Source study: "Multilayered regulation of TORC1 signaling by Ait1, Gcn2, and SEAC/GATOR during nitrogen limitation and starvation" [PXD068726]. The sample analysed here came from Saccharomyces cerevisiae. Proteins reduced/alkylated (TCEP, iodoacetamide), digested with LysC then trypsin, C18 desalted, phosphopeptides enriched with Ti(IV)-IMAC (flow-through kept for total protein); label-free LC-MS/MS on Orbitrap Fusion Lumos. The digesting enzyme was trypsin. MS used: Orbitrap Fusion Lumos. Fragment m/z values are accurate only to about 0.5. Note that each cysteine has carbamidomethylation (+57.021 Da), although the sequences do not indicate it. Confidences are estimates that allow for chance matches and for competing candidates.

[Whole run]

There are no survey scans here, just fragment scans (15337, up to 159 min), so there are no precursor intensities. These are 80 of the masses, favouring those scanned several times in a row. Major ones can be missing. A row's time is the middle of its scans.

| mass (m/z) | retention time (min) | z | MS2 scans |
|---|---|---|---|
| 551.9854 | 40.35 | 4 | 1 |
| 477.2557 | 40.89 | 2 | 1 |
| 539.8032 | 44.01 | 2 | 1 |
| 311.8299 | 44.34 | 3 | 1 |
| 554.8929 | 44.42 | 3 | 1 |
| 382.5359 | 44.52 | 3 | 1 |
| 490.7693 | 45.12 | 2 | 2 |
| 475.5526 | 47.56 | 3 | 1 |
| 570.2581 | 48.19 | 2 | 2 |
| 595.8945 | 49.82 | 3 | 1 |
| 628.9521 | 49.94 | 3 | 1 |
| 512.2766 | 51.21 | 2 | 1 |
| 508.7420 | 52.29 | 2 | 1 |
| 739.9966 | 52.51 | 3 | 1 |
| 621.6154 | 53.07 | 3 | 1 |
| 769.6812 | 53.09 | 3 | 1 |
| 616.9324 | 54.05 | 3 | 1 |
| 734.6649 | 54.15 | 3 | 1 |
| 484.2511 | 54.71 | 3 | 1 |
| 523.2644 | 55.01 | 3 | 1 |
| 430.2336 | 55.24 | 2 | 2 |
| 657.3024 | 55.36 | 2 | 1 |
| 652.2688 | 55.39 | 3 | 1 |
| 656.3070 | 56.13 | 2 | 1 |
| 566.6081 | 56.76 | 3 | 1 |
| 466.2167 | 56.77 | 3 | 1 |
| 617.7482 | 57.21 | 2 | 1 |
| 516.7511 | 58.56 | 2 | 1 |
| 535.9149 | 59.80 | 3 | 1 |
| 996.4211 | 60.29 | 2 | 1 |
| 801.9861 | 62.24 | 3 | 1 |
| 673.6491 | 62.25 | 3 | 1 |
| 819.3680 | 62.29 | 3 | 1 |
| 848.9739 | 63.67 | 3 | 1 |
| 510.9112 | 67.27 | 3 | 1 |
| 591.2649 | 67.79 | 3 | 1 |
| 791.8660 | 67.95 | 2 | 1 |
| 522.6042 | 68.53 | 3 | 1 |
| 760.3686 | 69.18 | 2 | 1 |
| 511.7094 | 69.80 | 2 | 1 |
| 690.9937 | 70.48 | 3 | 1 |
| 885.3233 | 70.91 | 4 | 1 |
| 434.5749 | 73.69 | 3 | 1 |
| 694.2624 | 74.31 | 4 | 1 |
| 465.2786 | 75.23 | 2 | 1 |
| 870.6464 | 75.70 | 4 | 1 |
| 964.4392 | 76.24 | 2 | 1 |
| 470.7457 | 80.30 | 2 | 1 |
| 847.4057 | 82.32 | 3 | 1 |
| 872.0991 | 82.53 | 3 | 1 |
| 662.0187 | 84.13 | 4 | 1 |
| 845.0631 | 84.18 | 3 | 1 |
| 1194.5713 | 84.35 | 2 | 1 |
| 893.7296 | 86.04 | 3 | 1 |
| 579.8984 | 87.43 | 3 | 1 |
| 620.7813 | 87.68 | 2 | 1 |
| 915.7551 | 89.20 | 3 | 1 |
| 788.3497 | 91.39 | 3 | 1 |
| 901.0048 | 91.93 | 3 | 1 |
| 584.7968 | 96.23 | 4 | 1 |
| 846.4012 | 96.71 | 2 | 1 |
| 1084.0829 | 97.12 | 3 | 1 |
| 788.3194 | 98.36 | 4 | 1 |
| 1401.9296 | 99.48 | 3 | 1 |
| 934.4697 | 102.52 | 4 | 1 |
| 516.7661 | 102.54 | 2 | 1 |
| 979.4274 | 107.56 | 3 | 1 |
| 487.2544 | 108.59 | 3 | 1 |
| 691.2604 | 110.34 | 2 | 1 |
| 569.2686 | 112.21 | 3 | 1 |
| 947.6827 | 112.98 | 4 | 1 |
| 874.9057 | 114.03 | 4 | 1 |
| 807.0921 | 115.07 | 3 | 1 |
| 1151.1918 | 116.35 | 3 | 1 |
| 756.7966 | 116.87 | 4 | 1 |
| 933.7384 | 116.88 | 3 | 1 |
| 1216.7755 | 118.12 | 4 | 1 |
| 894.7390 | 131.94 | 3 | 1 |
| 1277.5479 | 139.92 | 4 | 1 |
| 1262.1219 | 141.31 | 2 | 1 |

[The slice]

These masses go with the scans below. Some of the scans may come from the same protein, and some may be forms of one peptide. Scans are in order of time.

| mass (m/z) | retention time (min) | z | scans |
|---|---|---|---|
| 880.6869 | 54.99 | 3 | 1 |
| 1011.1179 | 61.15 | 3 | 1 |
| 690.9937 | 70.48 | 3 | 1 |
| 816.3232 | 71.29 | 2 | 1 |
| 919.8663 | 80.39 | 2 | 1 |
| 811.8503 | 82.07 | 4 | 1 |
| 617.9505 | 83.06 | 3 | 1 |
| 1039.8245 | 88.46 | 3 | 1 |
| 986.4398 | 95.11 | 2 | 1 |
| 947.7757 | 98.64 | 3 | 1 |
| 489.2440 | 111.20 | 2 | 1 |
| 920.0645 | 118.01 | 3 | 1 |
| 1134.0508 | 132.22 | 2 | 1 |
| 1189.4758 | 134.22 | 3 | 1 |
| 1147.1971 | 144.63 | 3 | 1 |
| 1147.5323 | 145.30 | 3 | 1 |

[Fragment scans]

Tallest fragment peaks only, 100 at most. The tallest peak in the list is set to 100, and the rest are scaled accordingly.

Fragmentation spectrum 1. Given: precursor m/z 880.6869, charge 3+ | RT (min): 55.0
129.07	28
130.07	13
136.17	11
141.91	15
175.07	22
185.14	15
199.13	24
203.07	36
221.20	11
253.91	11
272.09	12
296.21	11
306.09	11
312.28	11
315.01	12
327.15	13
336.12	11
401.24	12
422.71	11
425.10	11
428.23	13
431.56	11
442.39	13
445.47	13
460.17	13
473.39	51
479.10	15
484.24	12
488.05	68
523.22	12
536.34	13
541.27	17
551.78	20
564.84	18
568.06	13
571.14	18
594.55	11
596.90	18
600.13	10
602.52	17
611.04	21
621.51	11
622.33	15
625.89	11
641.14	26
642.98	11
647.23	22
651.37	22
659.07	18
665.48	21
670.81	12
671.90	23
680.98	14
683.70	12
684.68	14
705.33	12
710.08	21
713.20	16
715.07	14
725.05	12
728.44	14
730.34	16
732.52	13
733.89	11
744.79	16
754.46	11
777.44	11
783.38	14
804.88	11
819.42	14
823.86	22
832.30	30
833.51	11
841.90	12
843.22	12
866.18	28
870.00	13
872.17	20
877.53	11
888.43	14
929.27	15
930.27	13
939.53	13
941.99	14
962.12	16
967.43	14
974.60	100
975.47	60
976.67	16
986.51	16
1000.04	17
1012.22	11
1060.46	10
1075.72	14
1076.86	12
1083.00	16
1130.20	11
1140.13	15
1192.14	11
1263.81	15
Hits:
  SDSESDEESDES[+79.9663]STTPTDSTPTKK: speculative
  SDSESDEES[+79.9663]DESSTTPTDSTPTKK: speculative
  SDSESDEESDESS[+79.9663]TTPTDSTPTKK: speculative
  SDSESDEESDESST[+79.9663]TPTDSTPTKK: speculative
The peaks do not settle the modification site.
Source protein: Ceramide synthase LAC1 (LAC1, P28496), if the peptide is right
Annotated peaks, taking the likeliest candidate: 473.39 y(4), 877.53 y(8), 974.60 y(9), 1075.72 y(10), 1263.81 y(12), 203.07 b(2), 783.38 b(14)++, 185.14 b(2)-H2O, 175.07 a(2), 488.05 y(9)++ or y(14)-H3PO4+++, 975.47 y(9) iso1, 1076.86 y(10) iso1

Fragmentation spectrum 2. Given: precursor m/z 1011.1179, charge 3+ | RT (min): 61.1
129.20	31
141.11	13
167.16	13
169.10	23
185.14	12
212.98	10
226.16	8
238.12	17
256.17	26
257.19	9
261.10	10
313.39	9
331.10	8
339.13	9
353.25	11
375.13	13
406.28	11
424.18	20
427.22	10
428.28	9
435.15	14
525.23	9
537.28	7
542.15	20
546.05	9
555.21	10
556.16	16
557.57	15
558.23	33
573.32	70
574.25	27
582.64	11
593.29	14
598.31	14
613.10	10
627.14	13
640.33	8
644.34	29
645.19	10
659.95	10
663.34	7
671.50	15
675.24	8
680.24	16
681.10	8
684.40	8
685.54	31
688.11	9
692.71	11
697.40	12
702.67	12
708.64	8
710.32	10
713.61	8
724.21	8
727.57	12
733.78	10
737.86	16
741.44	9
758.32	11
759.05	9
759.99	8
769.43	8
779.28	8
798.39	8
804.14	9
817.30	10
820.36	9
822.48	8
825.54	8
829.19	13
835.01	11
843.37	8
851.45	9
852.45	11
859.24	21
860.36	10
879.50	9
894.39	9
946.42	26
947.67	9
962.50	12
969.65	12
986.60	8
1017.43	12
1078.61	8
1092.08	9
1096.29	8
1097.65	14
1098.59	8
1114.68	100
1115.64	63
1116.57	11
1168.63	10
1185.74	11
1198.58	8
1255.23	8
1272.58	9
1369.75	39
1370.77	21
Hits:
  ANKKS[+79.9663]SETS[+79.9663]PDSTPAPSAPASTNAPTNNK isolated at M+1: tentative
  ANKKSS[+79.9663]ETS[+79.9663]PDSTPAPSAPASTNAPTNNK isolated at M+1: speculative
  ANKKS[+79.9663]SETSPDST[+79.9663]PAPSAPASTNAPTNNK isolated at M+1: speculative
  ANKKSSET[+79.9663]S[+79.9663]PDSTPAPSAPASTNAPTNNK isolated at M+1: speculative
The peaks do not settle the modification site.
Source protein: Eukaryotic translation initiation factor 2A (YGR054W, P53235), if the peptide is right
Annotated peaks, taking the likeliest candidate: 261.10 y(2), 375.13 y(3), 573.32 y(5), 644.34 y(6), 758.32 y(7), 859.24 y(8), 946.42 y(9), 1017.43 y(10), 1114.68 y(11), 558.23 y(11)++, 1185.74 y(12), 1272.58 y(13), 1369.75 y(14), 685.54 y(14)++, 769.43 y(16)++, 969.65 y(20)++, 825.54 b(7), 129.20 y(1)-H2O, 169.10 b(2)-NH3, 424.18 b(4)-H2O, 256.17 b(5)-H3PO4++, 598.31 b(6)-H3PO4, 822.48 b(15)-H2O++, 663.34 b(20)-H3PO4+++, 820.36 y(17)++ or b(24)+++, 574.25 y(5) iso1, 645.19 y(6) iso1, 860.36 y(8) iso1, 1115.64 y(11) iso1, 1370.77 y(14) iso1

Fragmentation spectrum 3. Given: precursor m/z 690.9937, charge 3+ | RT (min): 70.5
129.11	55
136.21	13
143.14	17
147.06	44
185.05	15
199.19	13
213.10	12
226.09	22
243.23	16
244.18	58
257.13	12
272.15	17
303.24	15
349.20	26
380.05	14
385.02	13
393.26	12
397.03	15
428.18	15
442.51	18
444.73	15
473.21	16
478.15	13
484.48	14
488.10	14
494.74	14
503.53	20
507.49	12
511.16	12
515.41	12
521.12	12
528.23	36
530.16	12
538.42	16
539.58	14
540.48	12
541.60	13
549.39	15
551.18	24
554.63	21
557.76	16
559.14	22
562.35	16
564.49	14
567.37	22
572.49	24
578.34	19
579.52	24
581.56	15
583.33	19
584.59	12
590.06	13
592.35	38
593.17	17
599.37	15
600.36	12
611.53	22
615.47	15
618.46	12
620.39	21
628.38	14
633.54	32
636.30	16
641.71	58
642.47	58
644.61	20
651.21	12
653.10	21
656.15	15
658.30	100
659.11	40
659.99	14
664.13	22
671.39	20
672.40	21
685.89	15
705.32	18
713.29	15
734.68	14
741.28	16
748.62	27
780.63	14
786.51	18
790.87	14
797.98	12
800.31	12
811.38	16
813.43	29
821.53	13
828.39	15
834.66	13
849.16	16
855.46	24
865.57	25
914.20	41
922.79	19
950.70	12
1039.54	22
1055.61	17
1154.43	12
Hits: no peptide assigned

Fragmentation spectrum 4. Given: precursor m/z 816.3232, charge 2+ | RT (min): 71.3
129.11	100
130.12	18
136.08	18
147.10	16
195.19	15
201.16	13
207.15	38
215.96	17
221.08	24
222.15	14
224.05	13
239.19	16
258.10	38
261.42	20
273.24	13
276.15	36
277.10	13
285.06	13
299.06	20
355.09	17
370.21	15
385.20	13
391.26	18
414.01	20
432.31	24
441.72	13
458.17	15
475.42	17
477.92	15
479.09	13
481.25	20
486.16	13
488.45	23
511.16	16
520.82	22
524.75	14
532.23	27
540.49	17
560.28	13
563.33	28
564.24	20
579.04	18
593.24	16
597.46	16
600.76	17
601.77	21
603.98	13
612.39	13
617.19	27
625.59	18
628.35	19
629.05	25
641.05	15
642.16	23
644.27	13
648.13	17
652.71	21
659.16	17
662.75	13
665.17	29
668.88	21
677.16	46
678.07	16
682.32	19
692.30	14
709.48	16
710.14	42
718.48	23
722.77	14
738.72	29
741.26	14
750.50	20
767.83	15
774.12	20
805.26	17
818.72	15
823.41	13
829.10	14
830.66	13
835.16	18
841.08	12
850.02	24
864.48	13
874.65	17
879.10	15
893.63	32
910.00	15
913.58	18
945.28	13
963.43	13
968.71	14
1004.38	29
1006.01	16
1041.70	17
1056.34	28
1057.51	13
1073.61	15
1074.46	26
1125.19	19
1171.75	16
Hits:
  S[+79.9663]FKSTES[+79.9663]NISDEK: speculative
  S[+79.9663]FKSTESNIS[+79.9663]DEK: speculative
  S[+79.9663]FKST[+79.9663]ESNISDEK: speculative
  SFKS[+79.9663]TES[+79.9663]NISDEK: speculative
The peaks do not settle the modification site.
Source protein: Nucleoporin POM152 (POM152, P39685), if the peptide is right
Annotated peaks, taking the likeliest candidate: 147.10 y(1), 276.15 y(2), 391.26 y(3), 129.11 y(1)-H2O, 258.10 y(2)-H2O, 1004.38 y(9)-H3PO4, 432.31 b(4)-H3PO4, 1056.34 b(9)-H3PO4, 1057.51 b(9)-H3PO4 iso1

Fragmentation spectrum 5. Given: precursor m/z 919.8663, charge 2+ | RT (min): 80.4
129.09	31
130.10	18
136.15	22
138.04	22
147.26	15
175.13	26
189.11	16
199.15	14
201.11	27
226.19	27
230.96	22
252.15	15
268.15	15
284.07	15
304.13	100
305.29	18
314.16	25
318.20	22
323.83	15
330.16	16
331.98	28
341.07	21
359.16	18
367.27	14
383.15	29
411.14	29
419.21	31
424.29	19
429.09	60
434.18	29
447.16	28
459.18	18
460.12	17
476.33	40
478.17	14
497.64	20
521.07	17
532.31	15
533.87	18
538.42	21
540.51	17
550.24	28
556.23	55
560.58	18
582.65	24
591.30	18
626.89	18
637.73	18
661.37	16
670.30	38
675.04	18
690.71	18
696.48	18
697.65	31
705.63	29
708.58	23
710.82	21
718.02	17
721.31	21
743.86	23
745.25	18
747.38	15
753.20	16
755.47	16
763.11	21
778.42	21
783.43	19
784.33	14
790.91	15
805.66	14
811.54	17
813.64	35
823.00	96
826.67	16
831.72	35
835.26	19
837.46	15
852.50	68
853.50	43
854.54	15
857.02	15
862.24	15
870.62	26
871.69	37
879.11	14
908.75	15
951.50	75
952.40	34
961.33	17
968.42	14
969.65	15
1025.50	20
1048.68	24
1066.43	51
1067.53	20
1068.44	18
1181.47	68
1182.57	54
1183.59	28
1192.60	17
Hits:
  ESDDLDDVS[+79.9663]LNHDER: firm
Source protein: GRASP65 homolog protein 1 (GRH1, Q04410)
Annotated peaks: 175.13 y(1), 419.21 y(3), 556.23 y(4), 670.30 y(5), 783.43 y(6), 331.98 b(3), 447.16 b(4), 852.50 y(7)-H3PO4, 951.50 y(8)-H3PO4, 1066.43 y(9)-H3PO4, 1181.47 y(10)-H3PO4, 199.15 b(2)-H2O, 314.16 b(3)-H2O, 429.09 b(4)-H2O, 189.11 a(2), 532.31 a(5), 304.13 y(2) or a(3), 853.50 y(7)-H3PO4 iso1, 952.40 y(8)-H3PO4 iso1, 1067.53 y(9)-H3PO4 iso1, 1182.57 y(10)-H3PO4 iso1

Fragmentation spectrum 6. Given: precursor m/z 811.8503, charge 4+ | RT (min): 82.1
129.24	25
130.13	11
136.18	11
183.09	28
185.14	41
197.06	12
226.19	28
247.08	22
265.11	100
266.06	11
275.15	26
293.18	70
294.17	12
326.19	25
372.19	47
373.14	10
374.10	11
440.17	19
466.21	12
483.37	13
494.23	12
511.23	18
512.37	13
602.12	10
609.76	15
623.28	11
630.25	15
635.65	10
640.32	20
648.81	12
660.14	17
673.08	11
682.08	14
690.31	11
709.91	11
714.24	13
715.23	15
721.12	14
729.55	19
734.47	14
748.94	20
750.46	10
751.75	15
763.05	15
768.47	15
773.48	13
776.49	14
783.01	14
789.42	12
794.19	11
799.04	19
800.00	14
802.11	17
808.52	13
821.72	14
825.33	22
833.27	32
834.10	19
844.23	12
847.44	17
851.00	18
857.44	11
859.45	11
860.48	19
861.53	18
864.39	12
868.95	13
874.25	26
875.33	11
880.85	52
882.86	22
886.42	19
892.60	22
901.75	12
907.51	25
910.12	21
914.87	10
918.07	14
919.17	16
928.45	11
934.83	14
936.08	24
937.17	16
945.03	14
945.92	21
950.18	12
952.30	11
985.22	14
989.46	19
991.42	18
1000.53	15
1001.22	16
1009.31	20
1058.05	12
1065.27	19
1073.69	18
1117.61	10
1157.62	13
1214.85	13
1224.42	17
Hits: unidentified

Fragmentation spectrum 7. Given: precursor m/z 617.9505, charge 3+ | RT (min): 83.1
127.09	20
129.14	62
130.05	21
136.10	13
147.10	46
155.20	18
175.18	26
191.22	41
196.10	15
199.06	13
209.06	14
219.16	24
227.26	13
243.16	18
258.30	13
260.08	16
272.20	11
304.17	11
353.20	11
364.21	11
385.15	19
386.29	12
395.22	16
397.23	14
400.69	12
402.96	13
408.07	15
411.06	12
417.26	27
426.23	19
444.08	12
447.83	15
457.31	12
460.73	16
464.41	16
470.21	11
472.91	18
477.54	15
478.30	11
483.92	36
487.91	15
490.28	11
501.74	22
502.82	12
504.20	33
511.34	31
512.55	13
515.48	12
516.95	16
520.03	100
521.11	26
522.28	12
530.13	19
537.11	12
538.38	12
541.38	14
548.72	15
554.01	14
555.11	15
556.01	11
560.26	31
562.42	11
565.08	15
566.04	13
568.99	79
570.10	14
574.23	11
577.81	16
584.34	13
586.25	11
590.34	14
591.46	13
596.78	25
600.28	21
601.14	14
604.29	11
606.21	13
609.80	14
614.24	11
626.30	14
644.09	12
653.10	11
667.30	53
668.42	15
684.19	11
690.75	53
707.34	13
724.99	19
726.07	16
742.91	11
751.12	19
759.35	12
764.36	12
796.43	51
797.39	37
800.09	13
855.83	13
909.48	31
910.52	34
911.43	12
Hits:
  M[+15.9949]ASS[+79.9663]PTGSKLEYSLER: fair
  M[+15.9949]AS[+79.9663]SPTGSKLEYSLER: speculative
The peaks do not settle the modification site.
Source protein: Serine/threonine-protein kinase PSK1 (PSK1, P31374)
Annotated peaks, taking the likeliest candidate: 175.18 y(1), 304.17 y(2), 417.26 y(3), 504.20 y(4), 667.30 y(5), 796.43 y(6), 909.48 y(7), 690.75 y(12)++, 568.99 y(15)+++, 219.16 b(2), 191.22 a(2), 136.10 imm Y, 668.42 y(5) iso1

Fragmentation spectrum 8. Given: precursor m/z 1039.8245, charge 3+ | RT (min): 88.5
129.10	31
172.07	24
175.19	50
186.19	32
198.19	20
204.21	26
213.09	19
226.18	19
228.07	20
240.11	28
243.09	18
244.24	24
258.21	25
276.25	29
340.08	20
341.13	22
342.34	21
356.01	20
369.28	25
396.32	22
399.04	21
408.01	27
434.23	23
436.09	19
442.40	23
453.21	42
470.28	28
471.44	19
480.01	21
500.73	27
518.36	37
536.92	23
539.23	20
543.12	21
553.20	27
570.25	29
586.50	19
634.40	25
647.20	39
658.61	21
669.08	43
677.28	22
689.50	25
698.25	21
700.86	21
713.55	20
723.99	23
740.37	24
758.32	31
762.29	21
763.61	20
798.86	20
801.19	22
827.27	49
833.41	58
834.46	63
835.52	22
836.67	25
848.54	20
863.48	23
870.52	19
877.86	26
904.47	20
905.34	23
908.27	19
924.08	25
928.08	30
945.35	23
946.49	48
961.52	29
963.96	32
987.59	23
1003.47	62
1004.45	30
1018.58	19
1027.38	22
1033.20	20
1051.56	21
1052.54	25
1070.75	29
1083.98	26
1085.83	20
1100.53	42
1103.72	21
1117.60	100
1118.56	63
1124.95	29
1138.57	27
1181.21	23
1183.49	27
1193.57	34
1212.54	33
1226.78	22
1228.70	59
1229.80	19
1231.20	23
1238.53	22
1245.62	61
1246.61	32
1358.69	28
Hits:
  VGTEQTAASVQDN[+0.9840]GTANNIQNGLGEEGNATR: fair
  VGTEQTAASVQDNGTAN[+0.9840]NIQNGLGEEGNATR: speculative
  VGTEQTAASVQDNGTANN[+0.9840]IQNGLGEEGNATR: speculative
Source protein: Vacuolar protein sorting-associated protein 17 (VPS17, P32913)
Annotated peaks, taking the likeliest candidate: 175.19 y(1), 276.25 y(2), 518.36 y(5), 647.20 y(6), 833.41 y(8), 946.49 y(9), 1003.47 y(10), 1117.60 y(11), 1245.62 y(12), 1358.69 y(13), 758.32 b(8), 1100.53 y(11)-NH3, 740.37 b(8)-H2O, 928.08 b(19)-H2O++, 129.10 a(2), 258.21 b(3) or y(2)-H2O, 1004.45 y(10) iso1, 1118.56 y(11) iso1, 1246.61 y(12) iso1

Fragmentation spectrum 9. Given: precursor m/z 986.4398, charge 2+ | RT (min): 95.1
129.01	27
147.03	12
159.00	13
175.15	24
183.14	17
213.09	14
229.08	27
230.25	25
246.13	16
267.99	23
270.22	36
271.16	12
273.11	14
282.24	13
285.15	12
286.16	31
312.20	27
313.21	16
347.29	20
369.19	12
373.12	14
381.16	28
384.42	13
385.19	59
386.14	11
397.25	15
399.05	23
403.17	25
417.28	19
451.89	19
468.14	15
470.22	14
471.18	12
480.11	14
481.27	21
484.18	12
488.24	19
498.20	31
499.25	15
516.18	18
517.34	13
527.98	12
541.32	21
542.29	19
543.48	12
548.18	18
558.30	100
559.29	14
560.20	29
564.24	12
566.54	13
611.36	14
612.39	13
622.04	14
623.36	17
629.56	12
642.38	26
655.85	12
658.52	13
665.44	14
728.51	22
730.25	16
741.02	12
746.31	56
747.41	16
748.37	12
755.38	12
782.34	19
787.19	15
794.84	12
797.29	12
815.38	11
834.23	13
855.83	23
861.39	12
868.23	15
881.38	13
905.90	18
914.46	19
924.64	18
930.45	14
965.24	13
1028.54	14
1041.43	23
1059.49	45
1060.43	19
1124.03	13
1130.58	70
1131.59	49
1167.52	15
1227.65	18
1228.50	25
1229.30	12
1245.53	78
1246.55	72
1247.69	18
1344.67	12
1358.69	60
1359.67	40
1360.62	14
Hits:
  IDTSVIDAES[+79.9663]DSTPNTAR: good
Source protein: Regulatory protein SWI6 (SWI6, P09959)
Annotated peaks: 175.15 y(1), 246.13 y(2), 347.29 y(3), 558.30 y(5), 746.31 y(7), 861.39 y(8), 1028.54 y(9), 1228.50 y(11), 229.08 b(2), 417.28 b(4), 516.18 b(5), 815.38 b(8), 541.32 y(5)-NH3, 930.45 y(9)-H3PO4, 1059.49 y(10)-H3PO4, 1130.58 y(11)-H3PO4, 1245.53 y(12)-H3PO4, 1358.69 y(13)-H3PO4, 312.20 b(3)-H2O, 498.20 b(5)-H2O, 611.36 b(6)-H2O, 488.24 a(5), 559.29 y(5) iso1, 747.41 y(7) iso1, 1060.43 y(10)-H3PO4 iso1, 1131.59 y(11)-H3PO4 iso1, 1229.30 y(11) iso1, 1246.55 y(12)-H3PO4 iso1, 1359.67 y(13)-H3PO4 iso1

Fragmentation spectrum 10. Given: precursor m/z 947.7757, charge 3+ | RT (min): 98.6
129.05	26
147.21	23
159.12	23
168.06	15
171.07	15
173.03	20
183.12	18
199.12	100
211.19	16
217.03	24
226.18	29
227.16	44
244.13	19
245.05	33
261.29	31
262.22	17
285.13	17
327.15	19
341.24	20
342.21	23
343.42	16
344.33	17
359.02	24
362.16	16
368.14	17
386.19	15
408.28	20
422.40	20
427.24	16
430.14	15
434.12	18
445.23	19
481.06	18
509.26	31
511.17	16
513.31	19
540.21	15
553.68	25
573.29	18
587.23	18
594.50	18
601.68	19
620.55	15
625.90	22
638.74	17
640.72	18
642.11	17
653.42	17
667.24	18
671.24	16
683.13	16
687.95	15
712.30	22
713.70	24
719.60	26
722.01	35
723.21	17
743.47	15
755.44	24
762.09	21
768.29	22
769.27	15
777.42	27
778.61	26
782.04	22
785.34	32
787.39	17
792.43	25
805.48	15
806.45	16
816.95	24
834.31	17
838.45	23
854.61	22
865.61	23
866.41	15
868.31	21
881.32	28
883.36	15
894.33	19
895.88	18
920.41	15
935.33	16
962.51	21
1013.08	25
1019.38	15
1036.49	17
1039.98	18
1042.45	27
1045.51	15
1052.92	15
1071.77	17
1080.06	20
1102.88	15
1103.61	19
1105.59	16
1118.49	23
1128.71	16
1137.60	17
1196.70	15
Hits:
  LIDENATENGLAGS[+79.9663]PKDEDGIIM[+15.9949]TNK: good
Source protein: Serine/threonine-protein kinase PSK1 (PSK1, P31374)
Annotated peaks: 147.21 y(1), 261.29 y(2), 362.16 y(3), 509.26 y(4), 792.43 y(7), 1036.49 y(9), 227.16 b(2), 342.21 b(3), 782.04 b(15)++, 244.13 y(2)-NH3, 854.61 b(17)-H3PO4++, 199.12 a(2)

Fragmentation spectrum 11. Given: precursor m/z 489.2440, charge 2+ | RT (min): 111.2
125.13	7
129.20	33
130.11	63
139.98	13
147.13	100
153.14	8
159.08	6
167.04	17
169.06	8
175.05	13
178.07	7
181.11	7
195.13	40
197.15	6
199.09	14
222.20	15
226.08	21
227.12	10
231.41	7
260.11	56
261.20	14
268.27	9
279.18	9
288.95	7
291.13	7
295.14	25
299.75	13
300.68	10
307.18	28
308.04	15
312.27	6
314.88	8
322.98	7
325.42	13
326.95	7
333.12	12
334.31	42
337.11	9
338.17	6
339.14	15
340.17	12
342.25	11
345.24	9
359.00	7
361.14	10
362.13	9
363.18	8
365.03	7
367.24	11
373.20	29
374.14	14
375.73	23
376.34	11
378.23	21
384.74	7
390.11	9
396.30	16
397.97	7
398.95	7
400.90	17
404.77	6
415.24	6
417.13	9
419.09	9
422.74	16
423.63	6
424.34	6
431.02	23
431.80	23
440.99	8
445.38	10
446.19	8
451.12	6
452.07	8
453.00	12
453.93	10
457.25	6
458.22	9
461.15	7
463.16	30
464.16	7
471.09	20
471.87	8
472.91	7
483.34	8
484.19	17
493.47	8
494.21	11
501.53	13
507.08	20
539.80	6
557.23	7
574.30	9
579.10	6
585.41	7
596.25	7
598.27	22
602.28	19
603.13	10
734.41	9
Hits:
  QMLQTNDK: tentative
Source protein: Conserved protein (SCY_0052, A7A0E1), if the peptide is right
Annotated peaks: 147.13 y(1), 376.34 y(3), 260.11 b(2), 373.20 b(3), 602.28 b(5), 129.20 y(1)-H2O, 130.11 y(1)-NH3, 483.34 b(4)-H2O, 484.19 b(4)-NH3, 345.24 a(3), 603.13 b(5) iso1

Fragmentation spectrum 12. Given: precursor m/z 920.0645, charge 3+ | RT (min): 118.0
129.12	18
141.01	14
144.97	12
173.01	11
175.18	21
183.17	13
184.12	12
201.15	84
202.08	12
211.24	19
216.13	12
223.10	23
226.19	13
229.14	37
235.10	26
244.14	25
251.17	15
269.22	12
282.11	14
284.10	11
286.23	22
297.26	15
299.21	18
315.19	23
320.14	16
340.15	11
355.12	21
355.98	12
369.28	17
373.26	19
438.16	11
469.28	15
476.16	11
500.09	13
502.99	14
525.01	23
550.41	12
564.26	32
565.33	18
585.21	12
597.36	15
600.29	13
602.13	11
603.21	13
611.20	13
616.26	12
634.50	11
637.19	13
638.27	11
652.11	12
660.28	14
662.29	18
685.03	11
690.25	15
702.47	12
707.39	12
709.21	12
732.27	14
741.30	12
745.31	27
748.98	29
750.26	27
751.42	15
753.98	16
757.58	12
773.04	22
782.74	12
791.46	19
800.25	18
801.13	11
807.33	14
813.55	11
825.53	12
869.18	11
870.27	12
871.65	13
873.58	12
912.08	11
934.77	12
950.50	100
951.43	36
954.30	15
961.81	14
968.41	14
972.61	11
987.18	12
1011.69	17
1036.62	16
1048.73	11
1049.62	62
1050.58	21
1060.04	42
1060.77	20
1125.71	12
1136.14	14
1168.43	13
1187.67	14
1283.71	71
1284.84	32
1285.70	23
Hits:
  DIGSTS[+79.9663]PDYENSEPHVAEADFLER: tentative
  DIGSTSPDYENS[+79.9663]EPHVAEADFLER: speculative
  DIGSTSPDY[+79.9663]ENSEPHVAEADFLER: speculative
The peaks do not settle the modification site.
Source protein: Fructose-2,6-bisphosphatase (FBP26, P32604)
Annotated peaks, taking the likeliest candidate: 175.18 y(1), 564.26 y(4), 950.50 y(8), 1049.62 y(9), 1283.71 y(11), 807.33 y(14)++, 229.14 b(2), 286.23 b(3), 373.26 b(4), 201.15 a(2), 951.43 y(8) iso1, 1050.58 y(9) iso1, 1284.84 y(11) iso1

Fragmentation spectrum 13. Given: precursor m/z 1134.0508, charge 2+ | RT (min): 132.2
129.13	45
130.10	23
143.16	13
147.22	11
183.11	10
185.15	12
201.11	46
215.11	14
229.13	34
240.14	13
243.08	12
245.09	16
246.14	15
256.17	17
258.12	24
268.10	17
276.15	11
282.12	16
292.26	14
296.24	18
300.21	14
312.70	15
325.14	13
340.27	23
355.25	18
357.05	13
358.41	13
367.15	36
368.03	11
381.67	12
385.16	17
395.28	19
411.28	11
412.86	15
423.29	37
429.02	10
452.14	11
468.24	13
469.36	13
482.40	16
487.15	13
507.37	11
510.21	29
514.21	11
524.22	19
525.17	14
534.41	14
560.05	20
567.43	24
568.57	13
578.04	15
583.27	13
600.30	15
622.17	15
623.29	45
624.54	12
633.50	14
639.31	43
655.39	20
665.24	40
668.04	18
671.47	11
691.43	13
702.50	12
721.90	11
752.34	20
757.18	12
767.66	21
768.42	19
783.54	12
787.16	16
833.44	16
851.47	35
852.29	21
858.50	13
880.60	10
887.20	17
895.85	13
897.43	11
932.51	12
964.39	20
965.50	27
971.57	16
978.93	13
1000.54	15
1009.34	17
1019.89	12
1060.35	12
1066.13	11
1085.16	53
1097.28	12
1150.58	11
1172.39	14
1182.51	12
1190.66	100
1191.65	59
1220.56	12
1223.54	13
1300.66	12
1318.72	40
Hits:
  DLDS[+79.9663]PIEVKPEIGELEFEK: firm
Source protein: Inhibitory regulator protein BUD2/CLA2 (BUD2, P33314)
Annotated peaks: 147.22 y(1), 276.15 y(2), 423.29 y(3), 665.24 y(5), 964.39 y(8), 1190.66 y(10), 1318.72 y(11), 229.13 b(2), 129.13 y(1)-H2O, 833.44 y(7)-H2O, 1300.66 y(11)-H2O, 510.21 b(5)-H3PO4, 623.29 b(6)-H3PO4, 752.34 b(7)-H3PO4, 201.11 a(2), 851.47 y(7) or b(8)-H3PO4, 1085.16 parent-H3PO4++, 1191.65 y(10) iso1

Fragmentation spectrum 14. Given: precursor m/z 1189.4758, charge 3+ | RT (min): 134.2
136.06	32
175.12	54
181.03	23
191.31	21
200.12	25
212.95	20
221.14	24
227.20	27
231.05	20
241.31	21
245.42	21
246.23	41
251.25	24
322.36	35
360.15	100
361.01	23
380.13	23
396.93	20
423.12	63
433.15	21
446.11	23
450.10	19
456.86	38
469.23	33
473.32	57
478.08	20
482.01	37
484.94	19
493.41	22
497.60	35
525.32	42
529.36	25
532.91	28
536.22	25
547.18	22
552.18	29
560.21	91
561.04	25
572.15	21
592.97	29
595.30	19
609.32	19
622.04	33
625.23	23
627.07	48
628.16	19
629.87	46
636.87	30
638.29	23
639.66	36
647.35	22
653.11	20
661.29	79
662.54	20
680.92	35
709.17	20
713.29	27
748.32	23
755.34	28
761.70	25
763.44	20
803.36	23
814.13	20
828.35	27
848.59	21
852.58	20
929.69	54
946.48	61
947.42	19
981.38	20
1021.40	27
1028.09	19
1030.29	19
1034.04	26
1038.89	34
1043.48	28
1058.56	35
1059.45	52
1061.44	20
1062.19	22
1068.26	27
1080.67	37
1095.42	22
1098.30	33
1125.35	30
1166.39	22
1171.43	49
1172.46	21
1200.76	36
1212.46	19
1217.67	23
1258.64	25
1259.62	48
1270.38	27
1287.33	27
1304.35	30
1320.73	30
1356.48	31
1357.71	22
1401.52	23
Hits:
  IAHTEFDDELFTEDDGYNS[+79.9663]QDS[+79.9663]DTTSLNAR: tentative
  IAHTEFDDELFTEDDGYNS[+79.9663]QDSDT[+79.9663]TSLNAR: speculative
  IAHTEFDDELFT[+79.9663]EDDGYNSQDS[+79.9663]DTTSLNAR: speculative
  IAHTEFDDELFTEDDGY[+79.9663]NSQDS[+79.9663]DTTSLNAR: speculative
The peaks do not settle the modification site.
Source protein: Vacuolar protein sorting-associated protein 17 (VPS17, P32913), if the peptide is right
Annotated peaks, taking the likeliest candidate: 175.12 y(1), 246.23 y(2), 360.15 y(3), 473.32 y(4), 560.21 y(5), 661.29 y(6), 1287.33 y(11), 1125.35 y(19)++, 322.36 b(3), 423.12 b(4), 552.18 b(5), 1058.56 b(9), 1171.43 b(10), 946.48 y(9)-H3PO4, 1061.44 y(10)-H3PO4, 1356.48 y(12)-H3PO4, 136.06 imm Y, 361.01 y(3) iso1, 561.04 y(5) iso1, 947.42 y(9)-H3PO4 iso1, 1172.46 b(10) iso1

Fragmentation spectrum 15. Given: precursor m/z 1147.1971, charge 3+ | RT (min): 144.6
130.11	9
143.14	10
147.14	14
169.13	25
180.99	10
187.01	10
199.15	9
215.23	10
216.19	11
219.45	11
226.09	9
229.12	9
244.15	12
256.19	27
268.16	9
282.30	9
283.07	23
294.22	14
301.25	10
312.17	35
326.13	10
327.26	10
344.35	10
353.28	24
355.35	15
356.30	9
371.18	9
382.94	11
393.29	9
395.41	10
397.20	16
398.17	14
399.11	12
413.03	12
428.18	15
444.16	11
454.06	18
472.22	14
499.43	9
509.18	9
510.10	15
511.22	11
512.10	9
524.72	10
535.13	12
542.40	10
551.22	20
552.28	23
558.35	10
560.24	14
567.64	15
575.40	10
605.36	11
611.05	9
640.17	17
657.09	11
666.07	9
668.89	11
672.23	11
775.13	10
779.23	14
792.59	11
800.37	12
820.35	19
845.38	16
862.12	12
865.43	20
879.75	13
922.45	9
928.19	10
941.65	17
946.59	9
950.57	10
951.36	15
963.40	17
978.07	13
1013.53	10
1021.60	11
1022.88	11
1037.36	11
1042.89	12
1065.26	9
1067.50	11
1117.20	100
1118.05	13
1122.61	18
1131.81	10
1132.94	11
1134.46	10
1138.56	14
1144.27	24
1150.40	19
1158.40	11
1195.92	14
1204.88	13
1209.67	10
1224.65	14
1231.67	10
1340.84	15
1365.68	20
Hits:
  IPAVEYFGGESPVDVQSQVDSSSVS[+79.9663]EDSAVFK: tentative
  IPAVEYFGGESPVDVQSQVDSSS[+79.9663]VSEDSAVFK: speculative
  IPAVEYFGGESPVDVQSQVDSS[+79.9663]SVSEDSAVFK: speculative
  IPAVEYFGGESPVDVQSQVDS[+79.9663]SSVSEDSAVFK: speculative
The peaks do not settle the modification site.
Source protein: Fatty acid synthase subunit beta (FAS1, P07149)
Annotated peaks, taking the likeliest candidate: 147.14 y(1), 294.22 y(2), 393.29 y(3), 551.22 y(5), 666.07 y(6), 510.10 b(5), 820.35 b(7), 1150.40 b(11), 963.40 y(9)-H3PO4

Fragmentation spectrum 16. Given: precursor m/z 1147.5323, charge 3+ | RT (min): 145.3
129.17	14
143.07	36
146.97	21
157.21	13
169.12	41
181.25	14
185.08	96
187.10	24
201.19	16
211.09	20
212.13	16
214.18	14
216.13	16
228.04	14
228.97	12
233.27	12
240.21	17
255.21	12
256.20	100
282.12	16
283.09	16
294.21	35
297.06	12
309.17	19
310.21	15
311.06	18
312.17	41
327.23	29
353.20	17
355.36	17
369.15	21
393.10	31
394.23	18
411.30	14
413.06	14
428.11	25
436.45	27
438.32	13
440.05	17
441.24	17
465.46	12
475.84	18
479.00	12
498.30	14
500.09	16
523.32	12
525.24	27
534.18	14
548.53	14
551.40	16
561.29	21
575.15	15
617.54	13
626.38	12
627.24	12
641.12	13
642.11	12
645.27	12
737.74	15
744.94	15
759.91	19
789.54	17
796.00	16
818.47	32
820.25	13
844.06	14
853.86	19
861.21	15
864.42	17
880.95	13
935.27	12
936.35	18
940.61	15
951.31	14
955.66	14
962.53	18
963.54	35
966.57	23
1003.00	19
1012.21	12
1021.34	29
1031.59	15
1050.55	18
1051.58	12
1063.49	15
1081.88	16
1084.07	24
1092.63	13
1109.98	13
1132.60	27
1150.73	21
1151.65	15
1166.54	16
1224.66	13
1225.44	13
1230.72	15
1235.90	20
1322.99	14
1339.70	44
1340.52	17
Hits:
  IPAVEYFGGESPVDVQSQVDSSSVS[+79.9663]EDSAVFK isolated at M+1: good
  IPAVEYFGGESPVDVQSQVDSSSVSEDS[+79.9663]AVFK isolated at M+1: speculative
The peaks do not settle the modification site.
Source protein: Fatty acid synthase subunit beta (FAS1, P07149)
Annotated peaks, taking the likeliest candidate: 146.97 y(1), 294.21 y(2), 393.10 y(3), 551.40 y(5), 962.53 y(8), 940.61 y(17)++, 211.09 b(2), 282.12 b(3), 1063.49 b(10), 1322.99 b(25)++, 864.42 y(8)-H3PO4, 963.54 y(9)-H3PO4, 1224.66 y(12)-H3PO4, 1339.70 y(13)-H3PO4, 1132.60 b(11)-H2O, 1050.55 y(10)-H3PO4 or b(20)-H2O++, 1340.52 y(13)-H3PO4 iso1

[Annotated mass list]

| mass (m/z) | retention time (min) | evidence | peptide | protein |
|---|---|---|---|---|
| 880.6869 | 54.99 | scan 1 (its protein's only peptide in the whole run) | SDSESDEESDES[+79.9663]STTPTDSTPTKK (only a guess) | LAC1, if the peptide is right (rests on one peptide) |
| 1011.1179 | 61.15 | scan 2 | ANKKS[+79.9663]SETS[+79.9663]PDSTPAPSAPASTNAPTNNK isolated at M+1 (only a guess) | YGR054W, if the peptide is right |
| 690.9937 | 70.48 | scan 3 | not assigned | - |
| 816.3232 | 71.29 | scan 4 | S[+79.9663]FKSTES[+79.9663]NISDEK (only a guess) | POM152, if the peptide is right |
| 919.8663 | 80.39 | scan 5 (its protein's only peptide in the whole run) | ESDDLDDVS[+79.9663]LNHDER | GRH1 (rests on one peptide) |
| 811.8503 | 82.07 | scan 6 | not assigned | - |
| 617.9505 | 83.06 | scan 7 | M[+15.9949]ASS[+79.9663]PTGSKLEYSLER (site uncertain) | PSK1 |
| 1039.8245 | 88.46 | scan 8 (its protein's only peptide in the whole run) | VGTEQTAASVQDN[+0.9840]GTANNIQNGLGEEGNATR (uncertain) | VPS17 (rests on one peptide) |
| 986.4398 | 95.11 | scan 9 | IDTSVIDAES[+79.9663]DSTPNTAR | SWI6 |
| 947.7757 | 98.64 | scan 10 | LIDENATENGLAGS[+79.9663]PKDEDGIIM[+15.9949]TNK | PSK1 |
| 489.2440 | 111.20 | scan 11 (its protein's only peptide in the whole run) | QMLQTNDK (only a guess) | Conserved protein (A7A0E1), if the peptide is right (rests on one peptide) |
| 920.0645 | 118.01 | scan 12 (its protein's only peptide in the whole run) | DIGSTS[+79.9663]PDYENSEPHVAEADFLER (site uncertain) | FBP26 (rests on one peptide) |
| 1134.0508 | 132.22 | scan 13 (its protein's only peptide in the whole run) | DLDS[+79.9663]PIEVKPEIGELEFEK | BUD2 (rests on one peptide) |
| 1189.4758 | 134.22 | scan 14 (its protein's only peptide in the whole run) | IAHTEFDDELFTEDDGYNS[+79.9663]QDS[+79.9663]DTTSLNAR (only a guess) | VPS17, if the peptide is right (rests on one peptide) |
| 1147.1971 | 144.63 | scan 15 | IPAVEYFGGESPVDVQSQVDSSSVS[+79.9663]EDSAVFK (site uncertain) | FAS1 |
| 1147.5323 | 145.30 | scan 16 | IPAVEYFGGESPVDVQSQVDSSSVS[+79.9663]EDSAVFK isolated at M+1 (site uncertain) | FAS1 |

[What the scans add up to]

- Scans 7 and 10: 2 peptides of Serine/threonine-protein kinase PSK1 (PSK1, P31374). These scans cover residues 605-620 and 1042-1067 of its 1356 residues.